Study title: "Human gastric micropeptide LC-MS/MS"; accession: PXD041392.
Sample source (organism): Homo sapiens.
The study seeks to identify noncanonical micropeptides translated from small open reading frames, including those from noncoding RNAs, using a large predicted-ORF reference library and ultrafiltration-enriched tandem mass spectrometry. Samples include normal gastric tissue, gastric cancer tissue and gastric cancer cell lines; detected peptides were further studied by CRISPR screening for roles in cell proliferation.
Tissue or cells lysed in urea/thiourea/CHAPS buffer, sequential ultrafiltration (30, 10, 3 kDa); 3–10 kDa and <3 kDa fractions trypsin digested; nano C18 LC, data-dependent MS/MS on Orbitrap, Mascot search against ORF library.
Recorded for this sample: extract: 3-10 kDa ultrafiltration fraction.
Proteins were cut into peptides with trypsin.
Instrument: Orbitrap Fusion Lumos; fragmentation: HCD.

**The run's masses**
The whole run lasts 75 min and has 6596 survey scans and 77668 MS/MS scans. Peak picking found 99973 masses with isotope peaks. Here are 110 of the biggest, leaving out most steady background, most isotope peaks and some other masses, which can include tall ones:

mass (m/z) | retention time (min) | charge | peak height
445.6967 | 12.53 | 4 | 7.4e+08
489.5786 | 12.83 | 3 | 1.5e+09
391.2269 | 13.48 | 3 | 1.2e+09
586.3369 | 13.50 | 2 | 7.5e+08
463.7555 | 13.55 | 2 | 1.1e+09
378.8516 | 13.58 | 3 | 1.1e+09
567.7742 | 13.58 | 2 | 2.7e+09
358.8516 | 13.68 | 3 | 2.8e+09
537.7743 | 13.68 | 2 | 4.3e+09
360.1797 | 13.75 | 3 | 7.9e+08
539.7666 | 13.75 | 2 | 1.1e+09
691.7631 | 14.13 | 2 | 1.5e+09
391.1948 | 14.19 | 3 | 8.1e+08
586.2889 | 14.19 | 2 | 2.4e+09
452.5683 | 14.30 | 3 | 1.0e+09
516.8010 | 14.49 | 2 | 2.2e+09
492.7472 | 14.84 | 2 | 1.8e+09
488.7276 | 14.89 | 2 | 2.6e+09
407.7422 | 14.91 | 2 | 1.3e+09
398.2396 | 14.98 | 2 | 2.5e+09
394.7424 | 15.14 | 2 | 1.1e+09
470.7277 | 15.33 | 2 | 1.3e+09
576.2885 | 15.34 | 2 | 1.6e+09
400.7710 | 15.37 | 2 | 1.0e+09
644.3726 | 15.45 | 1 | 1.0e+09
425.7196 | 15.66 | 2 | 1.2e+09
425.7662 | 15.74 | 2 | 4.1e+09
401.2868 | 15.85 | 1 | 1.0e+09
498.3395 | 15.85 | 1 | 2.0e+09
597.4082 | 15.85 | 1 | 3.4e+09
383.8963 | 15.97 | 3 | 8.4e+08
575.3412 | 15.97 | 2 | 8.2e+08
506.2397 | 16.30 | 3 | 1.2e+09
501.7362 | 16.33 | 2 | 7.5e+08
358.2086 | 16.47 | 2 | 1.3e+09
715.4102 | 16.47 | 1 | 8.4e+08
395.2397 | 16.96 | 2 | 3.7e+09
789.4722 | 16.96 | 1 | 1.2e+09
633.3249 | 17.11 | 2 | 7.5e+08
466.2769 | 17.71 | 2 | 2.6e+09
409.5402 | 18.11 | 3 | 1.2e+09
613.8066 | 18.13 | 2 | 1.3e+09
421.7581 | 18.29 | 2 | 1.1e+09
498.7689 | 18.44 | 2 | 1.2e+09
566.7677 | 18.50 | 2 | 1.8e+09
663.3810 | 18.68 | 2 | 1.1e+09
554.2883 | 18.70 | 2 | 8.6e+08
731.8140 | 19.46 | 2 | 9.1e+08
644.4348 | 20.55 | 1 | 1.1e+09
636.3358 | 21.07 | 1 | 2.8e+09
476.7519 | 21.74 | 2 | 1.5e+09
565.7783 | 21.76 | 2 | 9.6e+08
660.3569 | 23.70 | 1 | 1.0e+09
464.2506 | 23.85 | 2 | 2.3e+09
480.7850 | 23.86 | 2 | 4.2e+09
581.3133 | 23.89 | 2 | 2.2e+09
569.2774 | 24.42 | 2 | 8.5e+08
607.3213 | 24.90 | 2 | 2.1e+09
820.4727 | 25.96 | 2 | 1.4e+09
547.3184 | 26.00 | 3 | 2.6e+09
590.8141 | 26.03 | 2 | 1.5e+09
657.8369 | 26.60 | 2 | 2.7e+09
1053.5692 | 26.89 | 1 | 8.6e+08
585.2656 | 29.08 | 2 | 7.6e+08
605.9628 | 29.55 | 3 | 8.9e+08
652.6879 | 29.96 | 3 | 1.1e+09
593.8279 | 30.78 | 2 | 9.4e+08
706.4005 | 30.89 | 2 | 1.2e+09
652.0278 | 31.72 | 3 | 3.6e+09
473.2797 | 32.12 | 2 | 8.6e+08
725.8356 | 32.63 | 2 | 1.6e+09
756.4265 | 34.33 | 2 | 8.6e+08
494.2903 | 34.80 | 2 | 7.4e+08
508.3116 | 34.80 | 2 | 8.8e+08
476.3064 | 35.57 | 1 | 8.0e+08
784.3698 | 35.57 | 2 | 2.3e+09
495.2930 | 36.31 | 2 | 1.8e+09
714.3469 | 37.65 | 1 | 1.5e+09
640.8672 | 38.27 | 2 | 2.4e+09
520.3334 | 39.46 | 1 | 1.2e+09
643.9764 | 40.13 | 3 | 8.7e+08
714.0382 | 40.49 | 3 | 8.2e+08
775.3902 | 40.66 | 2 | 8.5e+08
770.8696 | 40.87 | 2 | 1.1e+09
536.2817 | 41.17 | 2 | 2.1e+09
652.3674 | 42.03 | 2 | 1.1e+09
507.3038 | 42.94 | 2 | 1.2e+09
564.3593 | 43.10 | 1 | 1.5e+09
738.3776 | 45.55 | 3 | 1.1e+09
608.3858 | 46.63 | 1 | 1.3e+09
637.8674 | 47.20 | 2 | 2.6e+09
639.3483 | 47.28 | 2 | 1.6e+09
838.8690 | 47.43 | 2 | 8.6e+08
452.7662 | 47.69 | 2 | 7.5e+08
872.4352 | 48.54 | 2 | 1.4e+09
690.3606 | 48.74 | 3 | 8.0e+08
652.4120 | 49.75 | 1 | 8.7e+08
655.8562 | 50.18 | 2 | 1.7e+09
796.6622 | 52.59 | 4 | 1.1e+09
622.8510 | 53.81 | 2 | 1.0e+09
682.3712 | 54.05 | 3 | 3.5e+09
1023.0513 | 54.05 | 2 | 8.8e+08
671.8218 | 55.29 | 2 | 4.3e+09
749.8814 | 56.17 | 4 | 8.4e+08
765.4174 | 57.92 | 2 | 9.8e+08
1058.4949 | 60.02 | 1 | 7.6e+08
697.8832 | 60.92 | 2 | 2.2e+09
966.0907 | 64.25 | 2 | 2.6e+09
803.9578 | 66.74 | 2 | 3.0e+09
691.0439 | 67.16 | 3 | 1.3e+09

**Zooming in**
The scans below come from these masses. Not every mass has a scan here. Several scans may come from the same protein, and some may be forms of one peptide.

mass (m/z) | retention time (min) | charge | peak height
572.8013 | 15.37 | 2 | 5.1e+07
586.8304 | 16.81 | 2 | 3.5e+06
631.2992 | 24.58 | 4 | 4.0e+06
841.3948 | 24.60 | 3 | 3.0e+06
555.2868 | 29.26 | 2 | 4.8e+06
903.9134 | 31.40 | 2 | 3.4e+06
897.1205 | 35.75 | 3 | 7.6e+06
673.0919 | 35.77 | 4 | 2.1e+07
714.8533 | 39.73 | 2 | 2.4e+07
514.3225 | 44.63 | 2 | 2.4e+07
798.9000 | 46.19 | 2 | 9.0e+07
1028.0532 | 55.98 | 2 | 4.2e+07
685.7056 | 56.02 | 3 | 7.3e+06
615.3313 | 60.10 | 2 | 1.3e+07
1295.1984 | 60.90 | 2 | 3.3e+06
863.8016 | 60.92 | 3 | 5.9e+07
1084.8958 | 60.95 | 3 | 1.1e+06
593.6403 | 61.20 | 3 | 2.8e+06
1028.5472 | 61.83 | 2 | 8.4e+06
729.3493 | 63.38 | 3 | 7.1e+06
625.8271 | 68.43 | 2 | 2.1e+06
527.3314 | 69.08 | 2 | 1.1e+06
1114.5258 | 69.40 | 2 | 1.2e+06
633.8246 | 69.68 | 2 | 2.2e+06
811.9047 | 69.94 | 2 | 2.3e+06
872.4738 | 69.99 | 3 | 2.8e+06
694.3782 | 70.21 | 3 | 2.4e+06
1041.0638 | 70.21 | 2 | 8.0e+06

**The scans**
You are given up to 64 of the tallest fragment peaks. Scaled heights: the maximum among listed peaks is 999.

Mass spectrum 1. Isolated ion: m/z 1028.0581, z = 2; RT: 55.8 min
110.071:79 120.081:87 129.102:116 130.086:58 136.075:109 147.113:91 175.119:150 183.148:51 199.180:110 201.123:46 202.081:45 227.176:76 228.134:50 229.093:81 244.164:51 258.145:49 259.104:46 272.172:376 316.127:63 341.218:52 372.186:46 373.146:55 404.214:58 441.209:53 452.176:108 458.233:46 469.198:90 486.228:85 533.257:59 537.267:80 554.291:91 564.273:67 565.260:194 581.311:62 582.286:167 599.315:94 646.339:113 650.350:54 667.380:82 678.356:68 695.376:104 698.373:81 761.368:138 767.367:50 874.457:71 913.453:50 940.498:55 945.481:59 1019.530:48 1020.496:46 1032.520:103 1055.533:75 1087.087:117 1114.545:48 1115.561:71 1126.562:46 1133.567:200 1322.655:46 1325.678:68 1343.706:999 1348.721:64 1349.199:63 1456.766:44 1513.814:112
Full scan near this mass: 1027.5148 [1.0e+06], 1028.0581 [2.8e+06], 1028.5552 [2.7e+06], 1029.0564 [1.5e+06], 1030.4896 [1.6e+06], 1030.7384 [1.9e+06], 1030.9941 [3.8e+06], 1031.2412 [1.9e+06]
Peptide call: ILNNSGLPITSAIDLEDAAK (99%)
Source protein: Succinate--CoA ligase [GDP-forming] subunit beta, mitochondrial (SUCLG2, Q96I99)
Peak labels:
y1-18 129.102
y1-17 130.086
y1 147.113
a2 199.180
y2-17 201.123
internal-NS 202.081
b2 227.176
internal-LN 228.134
internal-NN 229.093
internal-SGL 258.145
internal-NSG 259.104
internal-NNS 316.127
b3 341.218
internal-NSGL 372.186
internal-NNSG 373.146
y4 404.214
y5 533.257
b6-18 581.311
b6-17 582.286
b6 599.315
y6 646.339
b7-17 695.376
y7 761.368
y8 874.457
y9 945.481
p-17(2+) 1019.530
y10 1032.520
y11-18 1115.561
y11 1133.567
y13 1343.706
y15 1513.814

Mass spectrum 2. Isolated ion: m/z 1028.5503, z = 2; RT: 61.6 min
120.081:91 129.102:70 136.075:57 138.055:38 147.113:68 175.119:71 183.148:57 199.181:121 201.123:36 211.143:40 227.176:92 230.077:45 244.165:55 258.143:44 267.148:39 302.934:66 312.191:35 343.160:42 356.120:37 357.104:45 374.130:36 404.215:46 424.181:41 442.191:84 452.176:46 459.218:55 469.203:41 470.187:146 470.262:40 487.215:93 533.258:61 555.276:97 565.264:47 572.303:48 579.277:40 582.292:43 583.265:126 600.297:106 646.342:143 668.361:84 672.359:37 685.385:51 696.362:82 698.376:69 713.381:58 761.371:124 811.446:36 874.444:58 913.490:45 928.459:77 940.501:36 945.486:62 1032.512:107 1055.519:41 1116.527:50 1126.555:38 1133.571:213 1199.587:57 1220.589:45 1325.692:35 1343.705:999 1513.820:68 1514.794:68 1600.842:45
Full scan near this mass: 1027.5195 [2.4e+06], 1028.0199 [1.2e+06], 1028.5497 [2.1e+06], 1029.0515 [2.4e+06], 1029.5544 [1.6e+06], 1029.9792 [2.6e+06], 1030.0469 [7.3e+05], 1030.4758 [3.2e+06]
Relative to scan 1, this peptide measures about 0.98 Da heavier. Shared peaks include scan 1's y6, y7, y8, y9, y10, y11, y13 and y15. Shifted by that mass: that scan's b6 to 600.297.
Peptide call: ILN[+0.9840]NSGLPITSAIDLEDAAK (50%) / ILNN[+0.9840]SGLPITSAIDLEDAAK (50%)
The site of the modification is ambiguous.
Source protein: Succinate--CoA ligase [GDP-forming] subunit beta, mitochondrial (SUCLG2, Q96I99)
Peak labels under the best match:
y1-18 129.102
y1 147.113
internal-LP-28 183.148
a2 199.181
y2-17 201.123
internal-LP 211.143
b2 227.176
internal-N[+0.9840]N 230.077
internal-SGL 258.143
internal-PIT 312.191
internal-LN[+0.9840]N 343.160
internal-N[+0.9840]NSG 374.130
y4 404.215
internal-PITSA 470.262
y5 533.258
a6 572.303
b6-18 582.292
b6-17 583.265
b6 600.297
y6 646.342
y13(2+) 672.359
a7 685.385
b7-17 696.362
b7 713.381
y7 761.371
y8 874.444
y9-17 928.459
y9 945.486
y10 1032.512
y11-17 1116.527
y11 1133.571
y13-18 1325.692
y13 1343.705
y15 1513.820
y16 1600.842

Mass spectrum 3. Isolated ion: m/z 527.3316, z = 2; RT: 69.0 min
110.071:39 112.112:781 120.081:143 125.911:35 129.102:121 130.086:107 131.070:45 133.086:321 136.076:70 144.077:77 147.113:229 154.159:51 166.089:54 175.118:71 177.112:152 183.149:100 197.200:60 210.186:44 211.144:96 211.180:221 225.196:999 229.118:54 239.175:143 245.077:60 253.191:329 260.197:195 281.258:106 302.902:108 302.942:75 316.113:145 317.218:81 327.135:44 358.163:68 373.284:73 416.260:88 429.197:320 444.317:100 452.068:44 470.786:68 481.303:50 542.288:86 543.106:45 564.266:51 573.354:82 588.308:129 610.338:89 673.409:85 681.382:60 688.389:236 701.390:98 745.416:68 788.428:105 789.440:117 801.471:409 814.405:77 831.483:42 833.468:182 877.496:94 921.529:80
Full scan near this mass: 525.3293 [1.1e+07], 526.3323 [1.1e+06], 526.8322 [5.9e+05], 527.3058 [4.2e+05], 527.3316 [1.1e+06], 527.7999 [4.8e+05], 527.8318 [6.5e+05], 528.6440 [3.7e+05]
Peptide call: [+26.0157]-LLIDEAILK (85%)
Source protein: Serine--tRNA ligase, cytoplasmic (SARS1, P49591)
Peak labels:
a1 112.112
y1-18 129.102
y1-17 130.086
y1 147.113
a2 225.196
internal-ID 229.118
internal-DE 245.077
b2 253.191
y2 260.197
internal-DEA 316.113
internal-IDE 358.163
y3 373.284
internal-IDEA 429.197
y4 444.317
b4 481.303
y5 573.354
b5 610.338
b6 681.382
y6 688.389
y7 801.471

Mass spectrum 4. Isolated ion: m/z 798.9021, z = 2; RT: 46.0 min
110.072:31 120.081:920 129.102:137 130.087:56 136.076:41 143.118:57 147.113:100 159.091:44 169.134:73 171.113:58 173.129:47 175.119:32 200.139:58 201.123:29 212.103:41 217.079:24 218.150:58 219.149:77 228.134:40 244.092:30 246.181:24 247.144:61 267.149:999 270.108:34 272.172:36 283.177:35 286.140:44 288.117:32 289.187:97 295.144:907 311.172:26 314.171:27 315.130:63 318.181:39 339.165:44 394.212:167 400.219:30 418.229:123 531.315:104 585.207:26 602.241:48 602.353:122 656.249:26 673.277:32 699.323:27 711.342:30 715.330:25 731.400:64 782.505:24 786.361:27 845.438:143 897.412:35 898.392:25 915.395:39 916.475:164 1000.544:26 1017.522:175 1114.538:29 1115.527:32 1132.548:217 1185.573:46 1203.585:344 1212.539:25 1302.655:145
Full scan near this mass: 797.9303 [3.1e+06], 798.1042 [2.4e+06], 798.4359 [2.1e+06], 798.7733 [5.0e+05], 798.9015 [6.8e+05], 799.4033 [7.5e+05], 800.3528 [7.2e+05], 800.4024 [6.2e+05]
Peptide call: FFVADTANEALEAAK (99%)
Source protein: Succinate--CoA ligase [GDP-forming] subunit beta, mitochondrial (SUCLG2, Q96I99)
Peak labels:
imm F 120.081
y1-18 129.102
y1-17 130.087
internal-VA-28 143.118
y1 147.113
internal-VA 171.113
y2-18 200.139
y2-17 201.123
y2 218.150
internal-FV-28 219.149
internal-NE 244.092
internal-FV 247.144
a2 267.149
internal-ADT-18 270.108
internal-VAD 286.140
internal-ADT 288.117
y3 289.187
b2 295.144
internal-EAL 314.171
internal-ANE 315.130
internal-FVA 318.181
b3 394.212
y4-18 400.219
y4 418.229
y5 531.315
y6 602.353
y7 731.400
y8 845.438
y9 916.475
y10 1017.522
y11-18 1114.538
y11-17 1115.527
y11 1132.548
y12-18 1185.573
y12 1203.585
y13 1302.655

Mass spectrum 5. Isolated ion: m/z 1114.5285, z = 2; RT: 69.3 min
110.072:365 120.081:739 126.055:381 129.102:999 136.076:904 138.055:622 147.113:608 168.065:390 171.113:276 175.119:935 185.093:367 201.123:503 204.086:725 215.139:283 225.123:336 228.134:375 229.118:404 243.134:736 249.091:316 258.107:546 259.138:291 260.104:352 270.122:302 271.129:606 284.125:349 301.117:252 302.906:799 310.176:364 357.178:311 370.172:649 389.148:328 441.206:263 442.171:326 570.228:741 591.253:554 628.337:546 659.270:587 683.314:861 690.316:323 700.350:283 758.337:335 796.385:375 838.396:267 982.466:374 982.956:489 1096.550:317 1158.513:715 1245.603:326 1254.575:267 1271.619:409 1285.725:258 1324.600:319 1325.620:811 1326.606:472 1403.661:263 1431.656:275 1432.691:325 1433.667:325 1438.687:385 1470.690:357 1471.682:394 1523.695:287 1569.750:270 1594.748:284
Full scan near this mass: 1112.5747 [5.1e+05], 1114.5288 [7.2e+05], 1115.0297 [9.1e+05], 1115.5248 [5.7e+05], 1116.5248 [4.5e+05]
Peptide call: [+42.0106]-EVMQEVAQLSQFDEELYK (85%)
Source protein: Serine--tRNA ligase, cytoplasmic (SARS1, P49591)
Peak labels:
imm F 120.081
y1-18 129.102
imm Y 136.076
y1 147.113
a2 243.134
b2 271.129
y2 310.176
internal-QEV 357.178
internal-MQE 389.148
b5 659.270
y11(2+) 700.350
b6 758.337
y6 796.385
y9 1158.513
y10-17 1254.575
y10 1271.619
b12 1432.691
y12 1470.690
y12+i 1471.682
y13 1569.750

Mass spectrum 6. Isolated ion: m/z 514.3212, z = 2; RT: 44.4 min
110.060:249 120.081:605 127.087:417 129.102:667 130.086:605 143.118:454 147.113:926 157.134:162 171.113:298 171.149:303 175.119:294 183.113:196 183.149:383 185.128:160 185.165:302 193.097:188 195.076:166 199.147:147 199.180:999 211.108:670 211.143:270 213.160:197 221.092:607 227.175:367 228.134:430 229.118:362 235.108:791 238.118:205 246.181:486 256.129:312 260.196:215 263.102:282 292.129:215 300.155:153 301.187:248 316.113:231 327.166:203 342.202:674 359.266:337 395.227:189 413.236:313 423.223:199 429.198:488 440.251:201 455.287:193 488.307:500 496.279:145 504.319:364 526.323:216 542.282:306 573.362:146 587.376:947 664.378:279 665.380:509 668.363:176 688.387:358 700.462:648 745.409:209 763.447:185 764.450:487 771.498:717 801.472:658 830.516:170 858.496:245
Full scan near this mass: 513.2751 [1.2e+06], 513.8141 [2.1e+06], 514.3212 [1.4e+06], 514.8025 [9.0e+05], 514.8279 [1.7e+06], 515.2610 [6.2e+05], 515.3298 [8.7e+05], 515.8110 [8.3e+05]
Relative to scan 3, the neutral mass is about 26.02 Da lighter. Shared peaks include that scan's y1, y2, y5, y6 and y7. Shifted by that mass: that scan's b2 to 227.175, b4 to 455.287.
Peptide call: LLIDEAILK (99%)
Source protein: Serine--tRNA ligase, cytoplasmic (SARS1, P49591)
Peak labels:
y1-18 129.102
y1-17 130.086
y1 147.113
a2 199.180
b2 227.175
y2 260.196
b4 455.287
y5 573.362
y6 688.387
y7 801.472

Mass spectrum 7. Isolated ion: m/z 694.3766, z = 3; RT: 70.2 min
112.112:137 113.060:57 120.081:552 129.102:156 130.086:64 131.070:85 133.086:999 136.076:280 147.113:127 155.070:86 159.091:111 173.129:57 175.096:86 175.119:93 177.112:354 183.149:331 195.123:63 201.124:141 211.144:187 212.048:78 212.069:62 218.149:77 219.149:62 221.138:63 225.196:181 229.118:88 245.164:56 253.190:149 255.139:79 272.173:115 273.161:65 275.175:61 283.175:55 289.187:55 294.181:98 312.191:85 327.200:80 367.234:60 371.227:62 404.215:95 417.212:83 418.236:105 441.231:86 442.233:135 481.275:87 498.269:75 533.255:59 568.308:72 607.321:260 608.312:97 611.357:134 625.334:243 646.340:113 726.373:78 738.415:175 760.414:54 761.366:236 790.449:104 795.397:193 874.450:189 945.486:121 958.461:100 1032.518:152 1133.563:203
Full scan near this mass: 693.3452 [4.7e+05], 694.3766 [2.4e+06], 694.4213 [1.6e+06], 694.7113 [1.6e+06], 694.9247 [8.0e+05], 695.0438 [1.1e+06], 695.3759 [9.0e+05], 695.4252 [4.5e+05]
Relative to scan 1, the neutral mass is about 26.01 Da heavier. Recurring here: that scan's y4, y5, y6, y7, y8, y9, y10 and y11. Shifted by that mass: that scan's b3 to 367.234, b6 to 625.334.
Peptide call: [+26.0157]-ILNNSGLPITSAIDLEDAAK (85%)
Source protein: Succinate--CoA ligase [GDP-forming] subunit beta, mitochondrial (SUCLG2, Q96I99)
Peak labels:
a1 112.112
y1-18 129.102
y1-17 130.086
y1 147.113
y2-17 201.124
y2 218.149
a2 225.196
b2 253.190
y3 289.187
internal-PIT-18 294.181
internal-PIT 312.191
b3 367.234
y4 404.215
b4 481.275
y5 533.255
b5 568.308
b6-18 607.321
b6 625.334
y6 646.340
b7 738.415
y7 761.366
y8 874.450
y9 945.486
y10 1032.518
y11 1133.563

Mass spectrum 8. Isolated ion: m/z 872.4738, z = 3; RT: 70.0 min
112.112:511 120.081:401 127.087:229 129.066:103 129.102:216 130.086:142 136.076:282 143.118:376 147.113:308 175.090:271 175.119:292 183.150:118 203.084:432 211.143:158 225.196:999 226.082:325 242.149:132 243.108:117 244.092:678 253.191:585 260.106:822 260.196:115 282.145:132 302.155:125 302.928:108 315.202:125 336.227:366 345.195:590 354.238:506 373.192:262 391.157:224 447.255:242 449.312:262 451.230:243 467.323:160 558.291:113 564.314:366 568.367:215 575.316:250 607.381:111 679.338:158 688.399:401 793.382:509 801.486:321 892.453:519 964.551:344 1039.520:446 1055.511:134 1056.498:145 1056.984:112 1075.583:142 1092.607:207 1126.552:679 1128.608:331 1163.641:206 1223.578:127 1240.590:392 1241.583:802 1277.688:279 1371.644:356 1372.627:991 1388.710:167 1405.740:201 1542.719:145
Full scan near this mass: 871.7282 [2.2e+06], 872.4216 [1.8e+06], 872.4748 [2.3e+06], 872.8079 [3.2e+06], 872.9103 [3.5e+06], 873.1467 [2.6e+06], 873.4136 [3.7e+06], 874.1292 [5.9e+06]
Peptide call: [+26.0157]-IITITGTQDQIQNAQYLLQNSVK (90%)
Source protein: Heterogeneous nuclear ribonucleoprotein K (HNRNPK, P61978)
Peak labels:
a1 112.112
y1-18 129.102
y1-17 130.086
imm Y 136.076
y1 147.113
a2 225.196
b2 253.191
y3-18 315.202
b3-18 336.227
b3 354.238
y4 447.255
b4-18 449.312
b4 467.323
y5-17 558.291
b5 568.367
y5 575.316
b6-18 607.381
y6 688.399
y7 801.486
y8 964.551
y9-17 1075.583
y9 1092.607
y10 1163.641
y11 1277.688
y12-17 1388.710
y12 1405.740

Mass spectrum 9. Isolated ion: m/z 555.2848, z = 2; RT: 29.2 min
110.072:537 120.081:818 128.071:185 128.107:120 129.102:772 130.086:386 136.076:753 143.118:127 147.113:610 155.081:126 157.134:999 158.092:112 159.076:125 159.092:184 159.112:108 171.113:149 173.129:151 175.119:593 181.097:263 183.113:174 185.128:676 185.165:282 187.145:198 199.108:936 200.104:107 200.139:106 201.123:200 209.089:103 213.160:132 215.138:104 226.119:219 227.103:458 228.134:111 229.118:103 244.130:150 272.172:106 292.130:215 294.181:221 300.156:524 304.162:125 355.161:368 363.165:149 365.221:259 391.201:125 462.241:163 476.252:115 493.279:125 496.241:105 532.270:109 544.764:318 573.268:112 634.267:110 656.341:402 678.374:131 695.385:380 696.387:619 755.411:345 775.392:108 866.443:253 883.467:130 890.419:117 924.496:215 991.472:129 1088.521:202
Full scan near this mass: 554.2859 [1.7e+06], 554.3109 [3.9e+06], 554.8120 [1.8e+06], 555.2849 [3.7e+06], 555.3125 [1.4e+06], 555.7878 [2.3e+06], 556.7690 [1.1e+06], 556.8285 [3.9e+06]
Peptide call: [+26.0157]-EAQVYQAFK (90%)
Source protein: Succinate--CoA ligase [GDP-forming] subunit beta, mitochondrial (SUCLG2, Q96I99)
Peak labels:
imm F 120.081
a1 128.071
y1-18 129.102
y1-17 130.086
imm Y 136.076
y1 147.113
a2 199.108
b2-18 209.089
b2 227.103
y2 294.181
b3 355.161
internal-YQA 363.165
y3 365.221
internal-QVY 391.201
y4-17 476.252
y4 493.279
y5 656.341
y6 755.411
y7-17 866.443
y7 883.467

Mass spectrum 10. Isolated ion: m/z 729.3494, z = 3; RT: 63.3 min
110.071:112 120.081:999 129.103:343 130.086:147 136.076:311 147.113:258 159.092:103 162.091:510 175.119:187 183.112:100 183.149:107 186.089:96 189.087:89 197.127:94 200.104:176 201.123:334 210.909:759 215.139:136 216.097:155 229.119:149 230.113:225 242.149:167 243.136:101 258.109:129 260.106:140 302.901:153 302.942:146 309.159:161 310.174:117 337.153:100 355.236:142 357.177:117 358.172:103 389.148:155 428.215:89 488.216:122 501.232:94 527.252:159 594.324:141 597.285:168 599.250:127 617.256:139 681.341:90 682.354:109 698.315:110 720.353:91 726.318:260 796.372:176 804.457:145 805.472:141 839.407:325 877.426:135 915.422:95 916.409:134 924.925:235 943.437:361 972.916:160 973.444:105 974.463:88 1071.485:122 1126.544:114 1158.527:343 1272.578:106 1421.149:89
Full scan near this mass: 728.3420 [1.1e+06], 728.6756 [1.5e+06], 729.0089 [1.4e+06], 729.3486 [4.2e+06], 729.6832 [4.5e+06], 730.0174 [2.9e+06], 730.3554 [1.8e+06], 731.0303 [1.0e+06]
Against scan 5, the neutral mass is about 42.02 Da lighter. The peaks in common include that scan's y1, y2, y6 and y9. Shifted by that mass: that scan's b2 to 229.119, b5 to 617.256.
Peptide call: EVMQEVAQLSQFDEELYK (99%)
Source protein: Serine--tRNA ligase, cytoplasmic (SARS1, P49591)
Peak labels:
imm F 120.081
y1-18 129.103
y1-17 130.086
imm Y 136.076
y1 147.113
a2 201.123
b2 229.119
y2 310.174
internal-QEV 357.177
internal-MQE 389.148
internal-QEVA 428.215
b4 488.216
y8-18(2+) 527.252
b5-18 599.250
b5 617.256
y5 681.341
b6-18 698.315
y6 796.372
b8 915.422
y7 943.437
y8 1071.485
y9 1158.527

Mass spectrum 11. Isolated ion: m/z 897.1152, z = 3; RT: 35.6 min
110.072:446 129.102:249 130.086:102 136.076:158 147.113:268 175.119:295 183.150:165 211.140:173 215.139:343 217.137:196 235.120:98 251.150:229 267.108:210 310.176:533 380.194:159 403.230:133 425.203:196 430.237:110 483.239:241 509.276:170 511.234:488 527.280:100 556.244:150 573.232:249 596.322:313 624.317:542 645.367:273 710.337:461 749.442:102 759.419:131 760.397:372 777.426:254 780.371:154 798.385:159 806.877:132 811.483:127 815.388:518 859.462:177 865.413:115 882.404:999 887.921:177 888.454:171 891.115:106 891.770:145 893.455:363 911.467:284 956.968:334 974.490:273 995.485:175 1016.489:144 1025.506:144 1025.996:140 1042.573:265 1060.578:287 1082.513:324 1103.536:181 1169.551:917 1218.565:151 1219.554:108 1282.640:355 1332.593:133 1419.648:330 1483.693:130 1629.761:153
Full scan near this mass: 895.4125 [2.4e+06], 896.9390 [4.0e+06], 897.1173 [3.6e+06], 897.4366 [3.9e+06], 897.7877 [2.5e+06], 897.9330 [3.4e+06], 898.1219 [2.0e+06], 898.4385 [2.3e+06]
Peptide call: EIGNLLHPSVPISNDEDVDNKVER (99%)
Source protein: Serine--tRNA ligase, cytoplasmic (SARS1, P49591)
Peak labels:
imm H 110.072
y1 175.119
a2 215.139
y3 403.230
y7(2+) 430.237
b5-18 509.276
b5 527.280
y5 645.367
b7-18 759.419
y6 760.397
b7 777.426
y14-17(2+) 806.877
y14(2+) 815.388
y7 859.462
p-18(3+) 891.115
y17(2+) 956.968
y8 974.490
y18-18(2+) 1016.489
y18(2+) 1025.506
b10-18 1042.573
b10 1060.578
y9 1103.536
y10 1218.565
y11 1332.593
y12 1419.648
y14 1629.761

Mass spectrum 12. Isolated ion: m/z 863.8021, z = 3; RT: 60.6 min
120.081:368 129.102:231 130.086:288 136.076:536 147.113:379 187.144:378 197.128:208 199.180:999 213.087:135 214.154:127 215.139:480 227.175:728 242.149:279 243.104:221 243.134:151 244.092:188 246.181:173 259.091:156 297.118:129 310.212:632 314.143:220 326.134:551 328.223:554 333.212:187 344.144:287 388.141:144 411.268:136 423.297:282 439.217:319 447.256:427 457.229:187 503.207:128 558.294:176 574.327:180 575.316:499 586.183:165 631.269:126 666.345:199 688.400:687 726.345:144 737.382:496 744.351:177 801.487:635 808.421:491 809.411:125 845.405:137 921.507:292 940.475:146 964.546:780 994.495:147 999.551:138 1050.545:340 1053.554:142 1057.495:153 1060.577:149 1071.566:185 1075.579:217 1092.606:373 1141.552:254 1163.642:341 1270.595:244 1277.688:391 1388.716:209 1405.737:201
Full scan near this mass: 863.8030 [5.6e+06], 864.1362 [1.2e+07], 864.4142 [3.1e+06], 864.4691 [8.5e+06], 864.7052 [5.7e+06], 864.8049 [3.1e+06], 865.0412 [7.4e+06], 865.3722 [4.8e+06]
Compared with scan 8, this peptide measures about 26.02 Da lighter. Shared peaks include that scan's y5, y6, y7, y8, y9, y10, y11 and y12. Moved by the same mass: that scan's b2 to 227.175, b3 to 328.223.
Peptide call: IITITGTQDQIQNAQYLLQNSVK (99%)
Source protein: Heterogeneous nuclear ribonucleoprotein K (HNRNPK, P61978)
Peak labels:
y1-18 129.102
y1-17 130.086
imm Y 136.076
y1 147.113
internal-IT-28 187.144
internal-IT-18 197.128
a2 199.180
internal-QI-28 214.154
internal-IT 215.139
b2 227.175
internal-QI 242.149
internal-QD 244.092
y2 246.181
b3-18 310.212
internal-QNA 314.143
b3 328.223
y3 333.212
b4-18 423.297
y4 447.256
y5-17 558.294
y5 575.316
y6 688.400
y7 801.487
y8 964.546
b10-18 1053.554
b10 1071.566
y9-17 1075.579
y9 1092.606
y10 1163.642
y11 1277.688
y12-17 1388.716
y12 1405.737

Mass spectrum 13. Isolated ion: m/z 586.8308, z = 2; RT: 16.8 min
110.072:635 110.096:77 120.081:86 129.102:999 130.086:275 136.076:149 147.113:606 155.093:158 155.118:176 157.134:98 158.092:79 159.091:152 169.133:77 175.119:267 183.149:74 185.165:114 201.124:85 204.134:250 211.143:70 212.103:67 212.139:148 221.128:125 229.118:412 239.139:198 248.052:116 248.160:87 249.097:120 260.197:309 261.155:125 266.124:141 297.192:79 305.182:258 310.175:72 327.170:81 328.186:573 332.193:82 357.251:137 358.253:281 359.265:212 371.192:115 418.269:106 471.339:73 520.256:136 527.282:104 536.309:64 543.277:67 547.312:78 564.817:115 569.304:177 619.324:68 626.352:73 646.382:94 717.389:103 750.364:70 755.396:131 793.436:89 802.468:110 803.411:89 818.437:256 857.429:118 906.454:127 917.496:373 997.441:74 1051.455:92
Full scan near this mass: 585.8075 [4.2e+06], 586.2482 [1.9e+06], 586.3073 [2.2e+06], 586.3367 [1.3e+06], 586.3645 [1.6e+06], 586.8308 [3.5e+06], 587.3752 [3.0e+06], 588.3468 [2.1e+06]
Peptide call: [+26.0157]-TKDGVVEITGK (85%)
Source protein: Heat shock protein beta-1 (HSPB1, P04792)
Peak labels:
y1-18 129.102
y1-17 130.086
y1 147.113
y2 204.134
b2-17 239.139
y3 305.182
internal-VVE-18 310.175
internal-VVE 328.186
b3 371.192
y4 418.269
b5 527.282
y5 547.312
b6 626.352
y6 646.382
b7 755.396
y8 802.468
y9 917.496

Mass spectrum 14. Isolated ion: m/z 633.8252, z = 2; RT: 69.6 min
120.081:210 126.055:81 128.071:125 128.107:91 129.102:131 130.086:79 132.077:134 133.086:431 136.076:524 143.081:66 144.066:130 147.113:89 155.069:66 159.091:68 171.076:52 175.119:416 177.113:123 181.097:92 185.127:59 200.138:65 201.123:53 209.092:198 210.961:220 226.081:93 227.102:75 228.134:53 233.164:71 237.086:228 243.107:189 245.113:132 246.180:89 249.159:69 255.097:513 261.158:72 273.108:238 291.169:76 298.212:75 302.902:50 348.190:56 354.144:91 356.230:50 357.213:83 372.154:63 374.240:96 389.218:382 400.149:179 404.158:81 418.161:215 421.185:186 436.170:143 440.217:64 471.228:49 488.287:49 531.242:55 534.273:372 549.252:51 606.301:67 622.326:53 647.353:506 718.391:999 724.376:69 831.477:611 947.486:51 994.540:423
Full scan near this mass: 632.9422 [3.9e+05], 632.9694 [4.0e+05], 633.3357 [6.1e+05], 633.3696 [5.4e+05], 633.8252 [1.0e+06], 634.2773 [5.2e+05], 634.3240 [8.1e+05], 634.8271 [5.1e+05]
Peptide call: [+42.0106]-ETYLAILMDR (85%)
Source protein: Succinate--CoA ligase [GDP-forming] subunit beta, mitochondrial (SUCLG2, Q96I99)
Peak labels:
imm Y 136.076
a1 144.066
y1 175.119
internal-LA 185.127
a2 245.113
b2-18 255.097
b2 273.108
internal-LAI 298.212
internal-YLA 348.190
y3-17 404.158
b3-18 418.161
y3 421.185
b3 436.170
b4-18 531.242
y4 534.273
b4 549.252
y5 647.353
y6 718.391
y7 831.477
y8 994.540

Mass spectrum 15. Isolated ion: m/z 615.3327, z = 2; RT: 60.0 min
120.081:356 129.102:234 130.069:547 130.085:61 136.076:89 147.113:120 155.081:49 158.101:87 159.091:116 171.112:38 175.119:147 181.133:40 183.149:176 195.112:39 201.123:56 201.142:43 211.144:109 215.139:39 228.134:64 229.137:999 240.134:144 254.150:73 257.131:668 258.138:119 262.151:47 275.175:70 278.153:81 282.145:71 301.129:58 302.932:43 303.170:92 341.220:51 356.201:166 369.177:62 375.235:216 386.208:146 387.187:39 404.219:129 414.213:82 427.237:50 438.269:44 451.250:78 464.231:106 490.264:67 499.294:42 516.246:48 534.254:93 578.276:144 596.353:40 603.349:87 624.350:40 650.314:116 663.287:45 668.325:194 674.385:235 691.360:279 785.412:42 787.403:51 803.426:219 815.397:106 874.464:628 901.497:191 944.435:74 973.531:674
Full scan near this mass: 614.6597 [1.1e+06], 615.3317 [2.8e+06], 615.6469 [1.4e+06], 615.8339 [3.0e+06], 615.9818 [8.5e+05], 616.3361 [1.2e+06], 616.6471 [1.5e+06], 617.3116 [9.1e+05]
Peptide call: [+26.0157]-VMVAEALDISR (85%)
Source protein: Succinate--CoA ligase [GDP-forming] subunit beta, mitochondrial (SUCLG2, Q96I99)
Peak labels:
internal-VA 171.112
y1 175.119
internal-IS 201.123
a2 229.137
b2 257.131
y2 262.151
b3 356.201
y3 375.235
b4 427.237
y4 490.264
y5 603.349
y6 674.385
y7-18 785.412
y7 803.426
y8 874.464
y9 973.531

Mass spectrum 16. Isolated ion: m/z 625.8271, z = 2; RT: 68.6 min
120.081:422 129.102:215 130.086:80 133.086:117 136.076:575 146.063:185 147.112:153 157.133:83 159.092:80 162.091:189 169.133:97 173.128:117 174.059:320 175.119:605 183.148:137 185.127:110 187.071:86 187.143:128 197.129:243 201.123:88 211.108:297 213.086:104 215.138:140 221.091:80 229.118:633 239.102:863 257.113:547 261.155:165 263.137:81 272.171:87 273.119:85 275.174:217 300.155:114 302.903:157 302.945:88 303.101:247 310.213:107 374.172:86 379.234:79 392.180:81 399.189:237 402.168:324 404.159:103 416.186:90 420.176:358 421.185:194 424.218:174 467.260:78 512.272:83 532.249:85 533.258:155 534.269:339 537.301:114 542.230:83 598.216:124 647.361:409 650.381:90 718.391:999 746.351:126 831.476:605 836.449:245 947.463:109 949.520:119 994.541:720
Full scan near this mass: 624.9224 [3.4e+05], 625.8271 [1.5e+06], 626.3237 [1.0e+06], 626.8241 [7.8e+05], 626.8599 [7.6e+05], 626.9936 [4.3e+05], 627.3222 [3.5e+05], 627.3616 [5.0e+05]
Against scan 14, this peptide measures about 16.00 Da lighter. Shared peaks include scan 14's y1, y3, y4, y5, y6, y7 and y8. Moved by the same mass: that scan's b2 to 257.113, b3 to 420.176, b4 to 533.258.
Peptide call: [+26.0157]-ETYLAILMDR (90%)
Source protein: Succinate--CoA ligase [GDP-forming] subunit beta, mitochondrial (SUCLG2, Q96I99)
Peak labels:
imm Y 136.076
internal-LA-28 157.133
y1 175.119
internal-LA 185.127
a2 229.118
b2-18 239.102
b2 257.113
y2-17 273.119
a3 392.180
b3-18 402.168
y3-17 404.159
b3 420.176
y3 421.185
b4 533.258
y4 534.269
y5 647.361
y6 718.391
y7 831.476
y8 994.541

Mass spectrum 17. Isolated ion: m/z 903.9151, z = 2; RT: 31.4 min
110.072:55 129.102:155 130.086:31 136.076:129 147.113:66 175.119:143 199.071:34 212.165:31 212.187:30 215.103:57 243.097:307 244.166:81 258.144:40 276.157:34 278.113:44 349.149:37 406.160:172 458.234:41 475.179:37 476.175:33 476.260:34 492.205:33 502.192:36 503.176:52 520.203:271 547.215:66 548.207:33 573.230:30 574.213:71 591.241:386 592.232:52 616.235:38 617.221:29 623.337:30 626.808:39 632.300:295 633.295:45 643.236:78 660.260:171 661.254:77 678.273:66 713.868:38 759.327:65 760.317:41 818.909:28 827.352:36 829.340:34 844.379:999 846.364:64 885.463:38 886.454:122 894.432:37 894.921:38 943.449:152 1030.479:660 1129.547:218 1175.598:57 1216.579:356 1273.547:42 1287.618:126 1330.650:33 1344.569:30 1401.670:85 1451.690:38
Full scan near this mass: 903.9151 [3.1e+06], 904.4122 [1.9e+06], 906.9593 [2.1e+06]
Peptide call: [+26.0157]-TDYNASVSVPDSSGPER (70%)
Source protein: Heterogeneous nuclear ribonucleoprotein K (HNRNPK, P61978), if the peptide is right
Peak labels:
imm Y 136.076
y1 175.119
a2 215.103
b2 243.097
internal-ASV 258.144
internal-YN 278.113
internal-YNA 349.149
b3 406.160
y4 458.234
a4 492.205
b4-18 502.192
b4-17 503.176
b4 520.203
b5-18 573.230
b5-17 574.213
b5 591.241
y6 632.300
b6-18 660.260
b6 678.273
b7-18 759.327
b7-17 760.317
y8-17 827.352
y8 844.379
b8-18 846.364
y9 943.449
y10 1030.479
y11 1129.547
y12 1216.579
y13 1287.618
y14 1401.670

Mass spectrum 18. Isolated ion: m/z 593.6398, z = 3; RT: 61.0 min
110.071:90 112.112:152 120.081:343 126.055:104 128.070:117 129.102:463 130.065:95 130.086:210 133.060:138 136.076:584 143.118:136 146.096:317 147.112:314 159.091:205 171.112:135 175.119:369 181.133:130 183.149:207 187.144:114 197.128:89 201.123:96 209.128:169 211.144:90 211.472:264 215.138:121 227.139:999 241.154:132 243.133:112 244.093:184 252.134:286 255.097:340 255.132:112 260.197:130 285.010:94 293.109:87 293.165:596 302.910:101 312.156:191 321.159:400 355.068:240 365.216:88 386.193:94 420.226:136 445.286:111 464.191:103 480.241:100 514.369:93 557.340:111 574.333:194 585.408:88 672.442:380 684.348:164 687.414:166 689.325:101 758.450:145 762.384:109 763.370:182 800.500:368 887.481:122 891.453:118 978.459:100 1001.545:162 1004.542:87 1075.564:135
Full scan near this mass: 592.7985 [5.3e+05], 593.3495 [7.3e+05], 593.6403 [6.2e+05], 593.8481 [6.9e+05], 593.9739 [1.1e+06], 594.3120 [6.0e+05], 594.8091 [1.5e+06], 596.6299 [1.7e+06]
Peptide call: [+26.0157]-FFVADTANEALEAAKR (85%)
Source protein: Succinate--CoA ligase [GDP-forming] subunit beta, mitochondrial (SUCLG2, Q96I99)
Peak labels:
imm F 120.081
a1 146.096
y1 175.119
a2 293.165
b2 321.159
b3 420.226
y4 445.286
y5 574.333
y6 687.414
b6-18 689.325
y7 758.450
y8 887.481
y9 1001.545

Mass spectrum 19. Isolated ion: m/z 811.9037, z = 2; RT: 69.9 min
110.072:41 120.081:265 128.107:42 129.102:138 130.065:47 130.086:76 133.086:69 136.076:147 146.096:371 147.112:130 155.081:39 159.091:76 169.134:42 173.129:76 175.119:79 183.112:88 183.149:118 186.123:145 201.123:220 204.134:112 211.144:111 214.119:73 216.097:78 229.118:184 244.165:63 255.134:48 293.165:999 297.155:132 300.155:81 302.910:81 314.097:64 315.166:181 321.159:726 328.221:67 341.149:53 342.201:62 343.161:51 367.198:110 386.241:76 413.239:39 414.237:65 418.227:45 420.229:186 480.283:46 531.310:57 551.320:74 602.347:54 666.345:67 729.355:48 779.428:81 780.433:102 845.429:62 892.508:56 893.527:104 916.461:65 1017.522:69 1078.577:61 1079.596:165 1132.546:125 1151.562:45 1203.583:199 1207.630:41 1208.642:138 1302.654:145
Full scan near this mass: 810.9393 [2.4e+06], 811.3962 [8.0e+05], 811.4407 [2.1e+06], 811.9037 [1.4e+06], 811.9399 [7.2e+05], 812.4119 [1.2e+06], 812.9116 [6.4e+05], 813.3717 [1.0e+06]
Relative to scan 4, the neutral mass is about 26.00 Da heavier. Recurring here: scan 4's y5, y6, y8, y9, y10, y11, y12 and y13.
Peptide call: [+26.0157]-FFVADTANEALEAAK (80%)
Source protein: Succinate--CoA ligase [GDP-forming] subunit beta, mitochondrial (SUCLG2, Q96I99), if the peptide is right
Peak labels:
imm F 120.081
y1-18 129.102
y1-17 130.086
a1 146.096
y1 147.112
y2-17 201.123
a2 293.165
b2 321.159
y4 418.227
b3 420.229
y5 531.310
y6 602.347
y8 845.429
y9 916.461
y10 1017.522
y11 1132.546
y12 1203.583
y13 1302.654

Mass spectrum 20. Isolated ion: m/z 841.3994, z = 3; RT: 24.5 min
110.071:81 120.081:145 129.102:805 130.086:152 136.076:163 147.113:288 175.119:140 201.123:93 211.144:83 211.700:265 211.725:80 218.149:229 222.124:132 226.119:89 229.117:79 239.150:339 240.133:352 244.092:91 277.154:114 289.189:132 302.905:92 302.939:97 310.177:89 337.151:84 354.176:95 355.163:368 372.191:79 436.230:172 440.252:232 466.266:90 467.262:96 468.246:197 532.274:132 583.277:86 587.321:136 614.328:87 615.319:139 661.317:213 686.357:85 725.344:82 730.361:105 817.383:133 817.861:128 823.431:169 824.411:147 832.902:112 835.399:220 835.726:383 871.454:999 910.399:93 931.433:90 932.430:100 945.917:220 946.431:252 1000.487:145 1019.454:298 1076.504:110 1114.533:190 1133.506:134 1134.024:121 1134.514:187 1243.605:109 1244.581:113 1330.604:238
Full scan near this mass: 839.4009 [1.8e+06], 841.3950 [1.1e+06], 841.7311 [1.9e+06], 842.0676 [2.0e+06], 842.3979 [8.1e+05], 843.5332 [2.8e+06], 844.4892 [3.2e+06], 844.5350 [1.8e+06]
Peptide call: QKDIFAMDDKSENEPIENEAAK (99%)
Source protein: Succinate--CoA ligase [GDP-forming] subunit beta, mitochondrial (SUCLG2, Q96I99)
Peak labels:
b2-18(2+) 120.081
y1-18 129.102
y1-17 130.086
y1 147.113
y2-17 201.123
internal-PI 211.144
y2 218.149
internal-DI 229.117
b2-18 239.150
b2-17 240.133
internal-EN 244.092
y3 289.189
b3-18 354.176
b3-17 355.163
b3 372.191
y8(2+) 436.230
b4-18 467.262
b4-17 468.246
y5 532.274
b5-18 614.328
b5-17 615.319
y6 661.317
b6-17 686.357
b7-17 817.383
b14-17(2+) 817.861
p-18(3+) 835.399
p-17(3+) 835.726
y8 871.454
y16(2+) 910.399
b16(2+) 931.433
b8-17 932.430
y17(2+) 945.917
y9 1000.487
y18(2+) 1019.454
y10 1114.533
y20(2+) 1133.506
y11 1243.605
y12 1330.604

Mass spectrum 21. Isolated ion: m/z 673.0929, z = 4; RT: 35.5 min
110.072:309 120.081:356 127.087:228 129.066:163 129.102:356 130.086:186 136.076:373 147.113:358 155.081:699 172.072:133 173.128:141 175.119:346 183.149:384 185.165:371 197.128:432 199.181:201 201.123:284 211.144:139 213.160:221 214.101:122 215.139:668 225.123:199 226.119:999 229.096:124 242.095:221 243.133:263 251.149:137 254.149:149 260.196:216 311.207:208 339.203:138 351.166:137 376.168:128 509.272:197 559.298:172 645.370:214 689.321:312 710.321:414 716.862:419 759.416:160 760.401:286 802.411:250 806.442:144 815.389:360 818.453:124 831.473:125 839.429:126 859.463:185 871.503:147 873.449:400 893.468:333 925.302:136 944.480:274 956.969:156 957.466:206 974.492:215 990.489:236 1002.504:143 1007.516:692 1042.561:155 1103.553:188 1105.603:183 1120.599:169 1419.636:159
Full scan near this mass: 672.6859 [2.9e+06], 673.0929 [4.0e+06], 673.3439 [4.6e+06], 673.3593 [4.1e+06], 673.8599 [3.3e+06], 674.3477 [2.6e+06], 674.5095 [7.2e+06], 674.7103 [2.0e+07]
Same neutral mass as scan 11, at another charge and at about the same time. Recurring here: that scan's y1, y5, y6, y7, y8, y12, y14(2+) and y17(2+).
Peptide call: EIGNLLHPSVPISNDEDVDNKVER (90%)
Source protein: Serine--tRNA ligase, cytoplasmic (SARS1, P49591)
Peak labels:
imm H 110.072
y1 175.119
a2 215.139
b2-18 225.123
b2 243.133
b5-18 509.272
y5 645.370
y12(2+) 710.321
b7-18 759.416
y6 760.401
y14(2+) 815.389
y7 859.463
b9-17 944.480
y17(2+) 956.969
y8-17 957.466
y8 974.492
b10-18 1042.561
y12 1419.636

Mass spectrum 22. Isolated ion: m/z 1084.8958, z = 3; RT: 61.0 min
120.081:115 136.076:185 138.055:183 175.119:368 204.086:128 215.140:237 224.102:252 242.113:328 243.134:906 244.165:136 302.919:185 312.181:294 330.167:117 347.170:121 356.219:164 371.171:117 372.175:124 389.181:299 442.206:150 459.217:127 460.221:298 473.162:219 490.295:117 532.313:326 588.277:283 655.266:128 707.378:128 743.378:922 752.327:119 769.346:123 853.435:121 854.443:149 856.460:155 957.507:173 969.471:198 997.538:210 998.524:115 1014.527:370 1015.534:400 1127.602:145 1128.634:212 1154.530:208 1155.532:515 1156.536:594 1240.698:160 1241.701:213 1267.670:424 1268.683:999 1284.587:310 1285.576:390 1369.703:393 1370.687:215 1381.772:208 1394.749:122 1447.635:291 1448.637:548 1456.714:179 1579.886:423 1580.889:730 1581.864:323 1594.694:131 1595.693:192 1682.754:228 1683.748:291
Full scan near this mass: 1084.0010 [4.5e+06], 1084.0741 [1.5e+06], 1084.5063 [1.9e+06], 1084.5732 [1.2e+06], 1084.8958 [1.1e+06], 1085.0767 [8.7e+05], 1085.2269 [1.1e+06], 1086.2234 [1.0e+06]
Peptide call: none found

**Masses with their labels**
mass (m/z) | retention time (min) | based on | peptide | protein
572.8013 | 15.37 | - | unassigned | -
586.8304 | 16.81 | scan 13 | [+26.0157]-TKDGVVEITGK | HSPB1
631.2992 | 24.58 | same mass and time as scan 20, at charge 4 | QKDIFAMDDKSENEPIENEAAK | SUCLG2
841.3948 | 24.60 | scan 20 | QKDIFAMDDKSENEPIENEAAK | SUCLG2
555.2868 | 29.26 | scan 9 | [+26.0157]-EAQVYQAFK | SUCLG2
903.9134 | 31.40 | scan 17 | [+26.0157]-TDYNASVSVPDSSGPER (uncertain) | HNRNPK, if the peptide is right
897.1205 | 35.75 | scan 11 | EIGNLLHPSVPISNDEDVDNKVER | SARS1
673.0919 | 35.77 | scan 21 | EIGNLLHPSVPISNDEDVDNKVER | SARS1
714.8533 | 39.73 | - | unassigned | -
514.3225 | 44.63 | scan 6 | LLIDEAILK | SARS1
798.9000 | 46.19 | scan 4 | FFVADTANEALEAAK | SUCLG2
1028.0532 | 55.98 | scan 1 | ILNNSGLPITSAIDLEDAAK | SUCLG2
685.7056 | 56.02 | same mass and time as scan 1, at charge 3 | ILNNSGLPITSAIDLEDAAK | SUCLG2
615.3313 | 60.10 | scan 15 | [+26.0157]-VMVAEALDISR | SUCLG2
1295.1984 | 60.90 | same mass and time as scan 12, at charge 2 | IITITGTQDQIQNAQYLLQNSVK | HNRNPK
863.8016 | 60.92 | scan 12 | IITITGTQDQIQNAQYLLQNSVK | HNRNPK
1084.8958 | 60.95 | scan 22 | unassigned | -
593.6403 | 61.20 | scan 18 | [+26.0157]-FFVADTANEALEAAKR | SUCLG2
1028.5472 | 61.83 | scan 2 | ILN[+0.9840]NSGLPITSAIDLEDAAK (site uncertain) | SUCLG2
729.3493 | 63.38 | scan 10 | EVMQEVAQLSQFDEELYK | SARS1
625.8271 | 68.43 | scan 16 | [+26.0157]-ETYLAILMDR | SUCLG2
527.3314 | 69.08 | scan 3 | [+26.0157]-LLIDEAILK | SARS1
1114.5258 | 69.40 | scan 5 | [+42.0106]-EVMQEVAQLSQFDEELYK | SARS1
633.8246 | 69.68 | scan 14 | [+42.0106]-ETYLAILMDR | SUCLG2
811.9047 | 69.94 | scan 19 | [+26.0157]-FFVADTANEALEAAK (uncertain) | SUCLG2, if the peptide is right
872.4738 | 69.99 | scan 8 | [+26.0157]-IITITGTQDQIQNAQYLLQNSVK | HNRNPK
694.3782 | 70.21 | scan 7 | [+26.0157]-ILNNSGLPITSAIDLEDAAK | SUCLG2
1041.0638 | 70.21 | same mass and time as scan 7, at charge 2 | [+26.0157]-ILNNSGLPITSAIDLEDAAK | SUCLG2

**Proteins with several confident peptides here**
- Scans 1, 2, 4, 7, 9, 14, 15, 16, 18 and 20: 7 peptides of Succinate--CoA ligase [GDP-forming] subunit beta, mitochondrial (SUCLG2, Q96I99). These scans cover residues 59-74, 140-160, 270-291, 339-347 and 404-423 of its 432 residues. Scan 19 may belong here too.
- Scans 3, 5, 6, 10, 11 and 21: 3 peptides of Serine--tRNA ligase, cytoplasmic (SARS1, P49591). These scans cover residues 108-116, 134-157 and 232-249 of its 514 residues.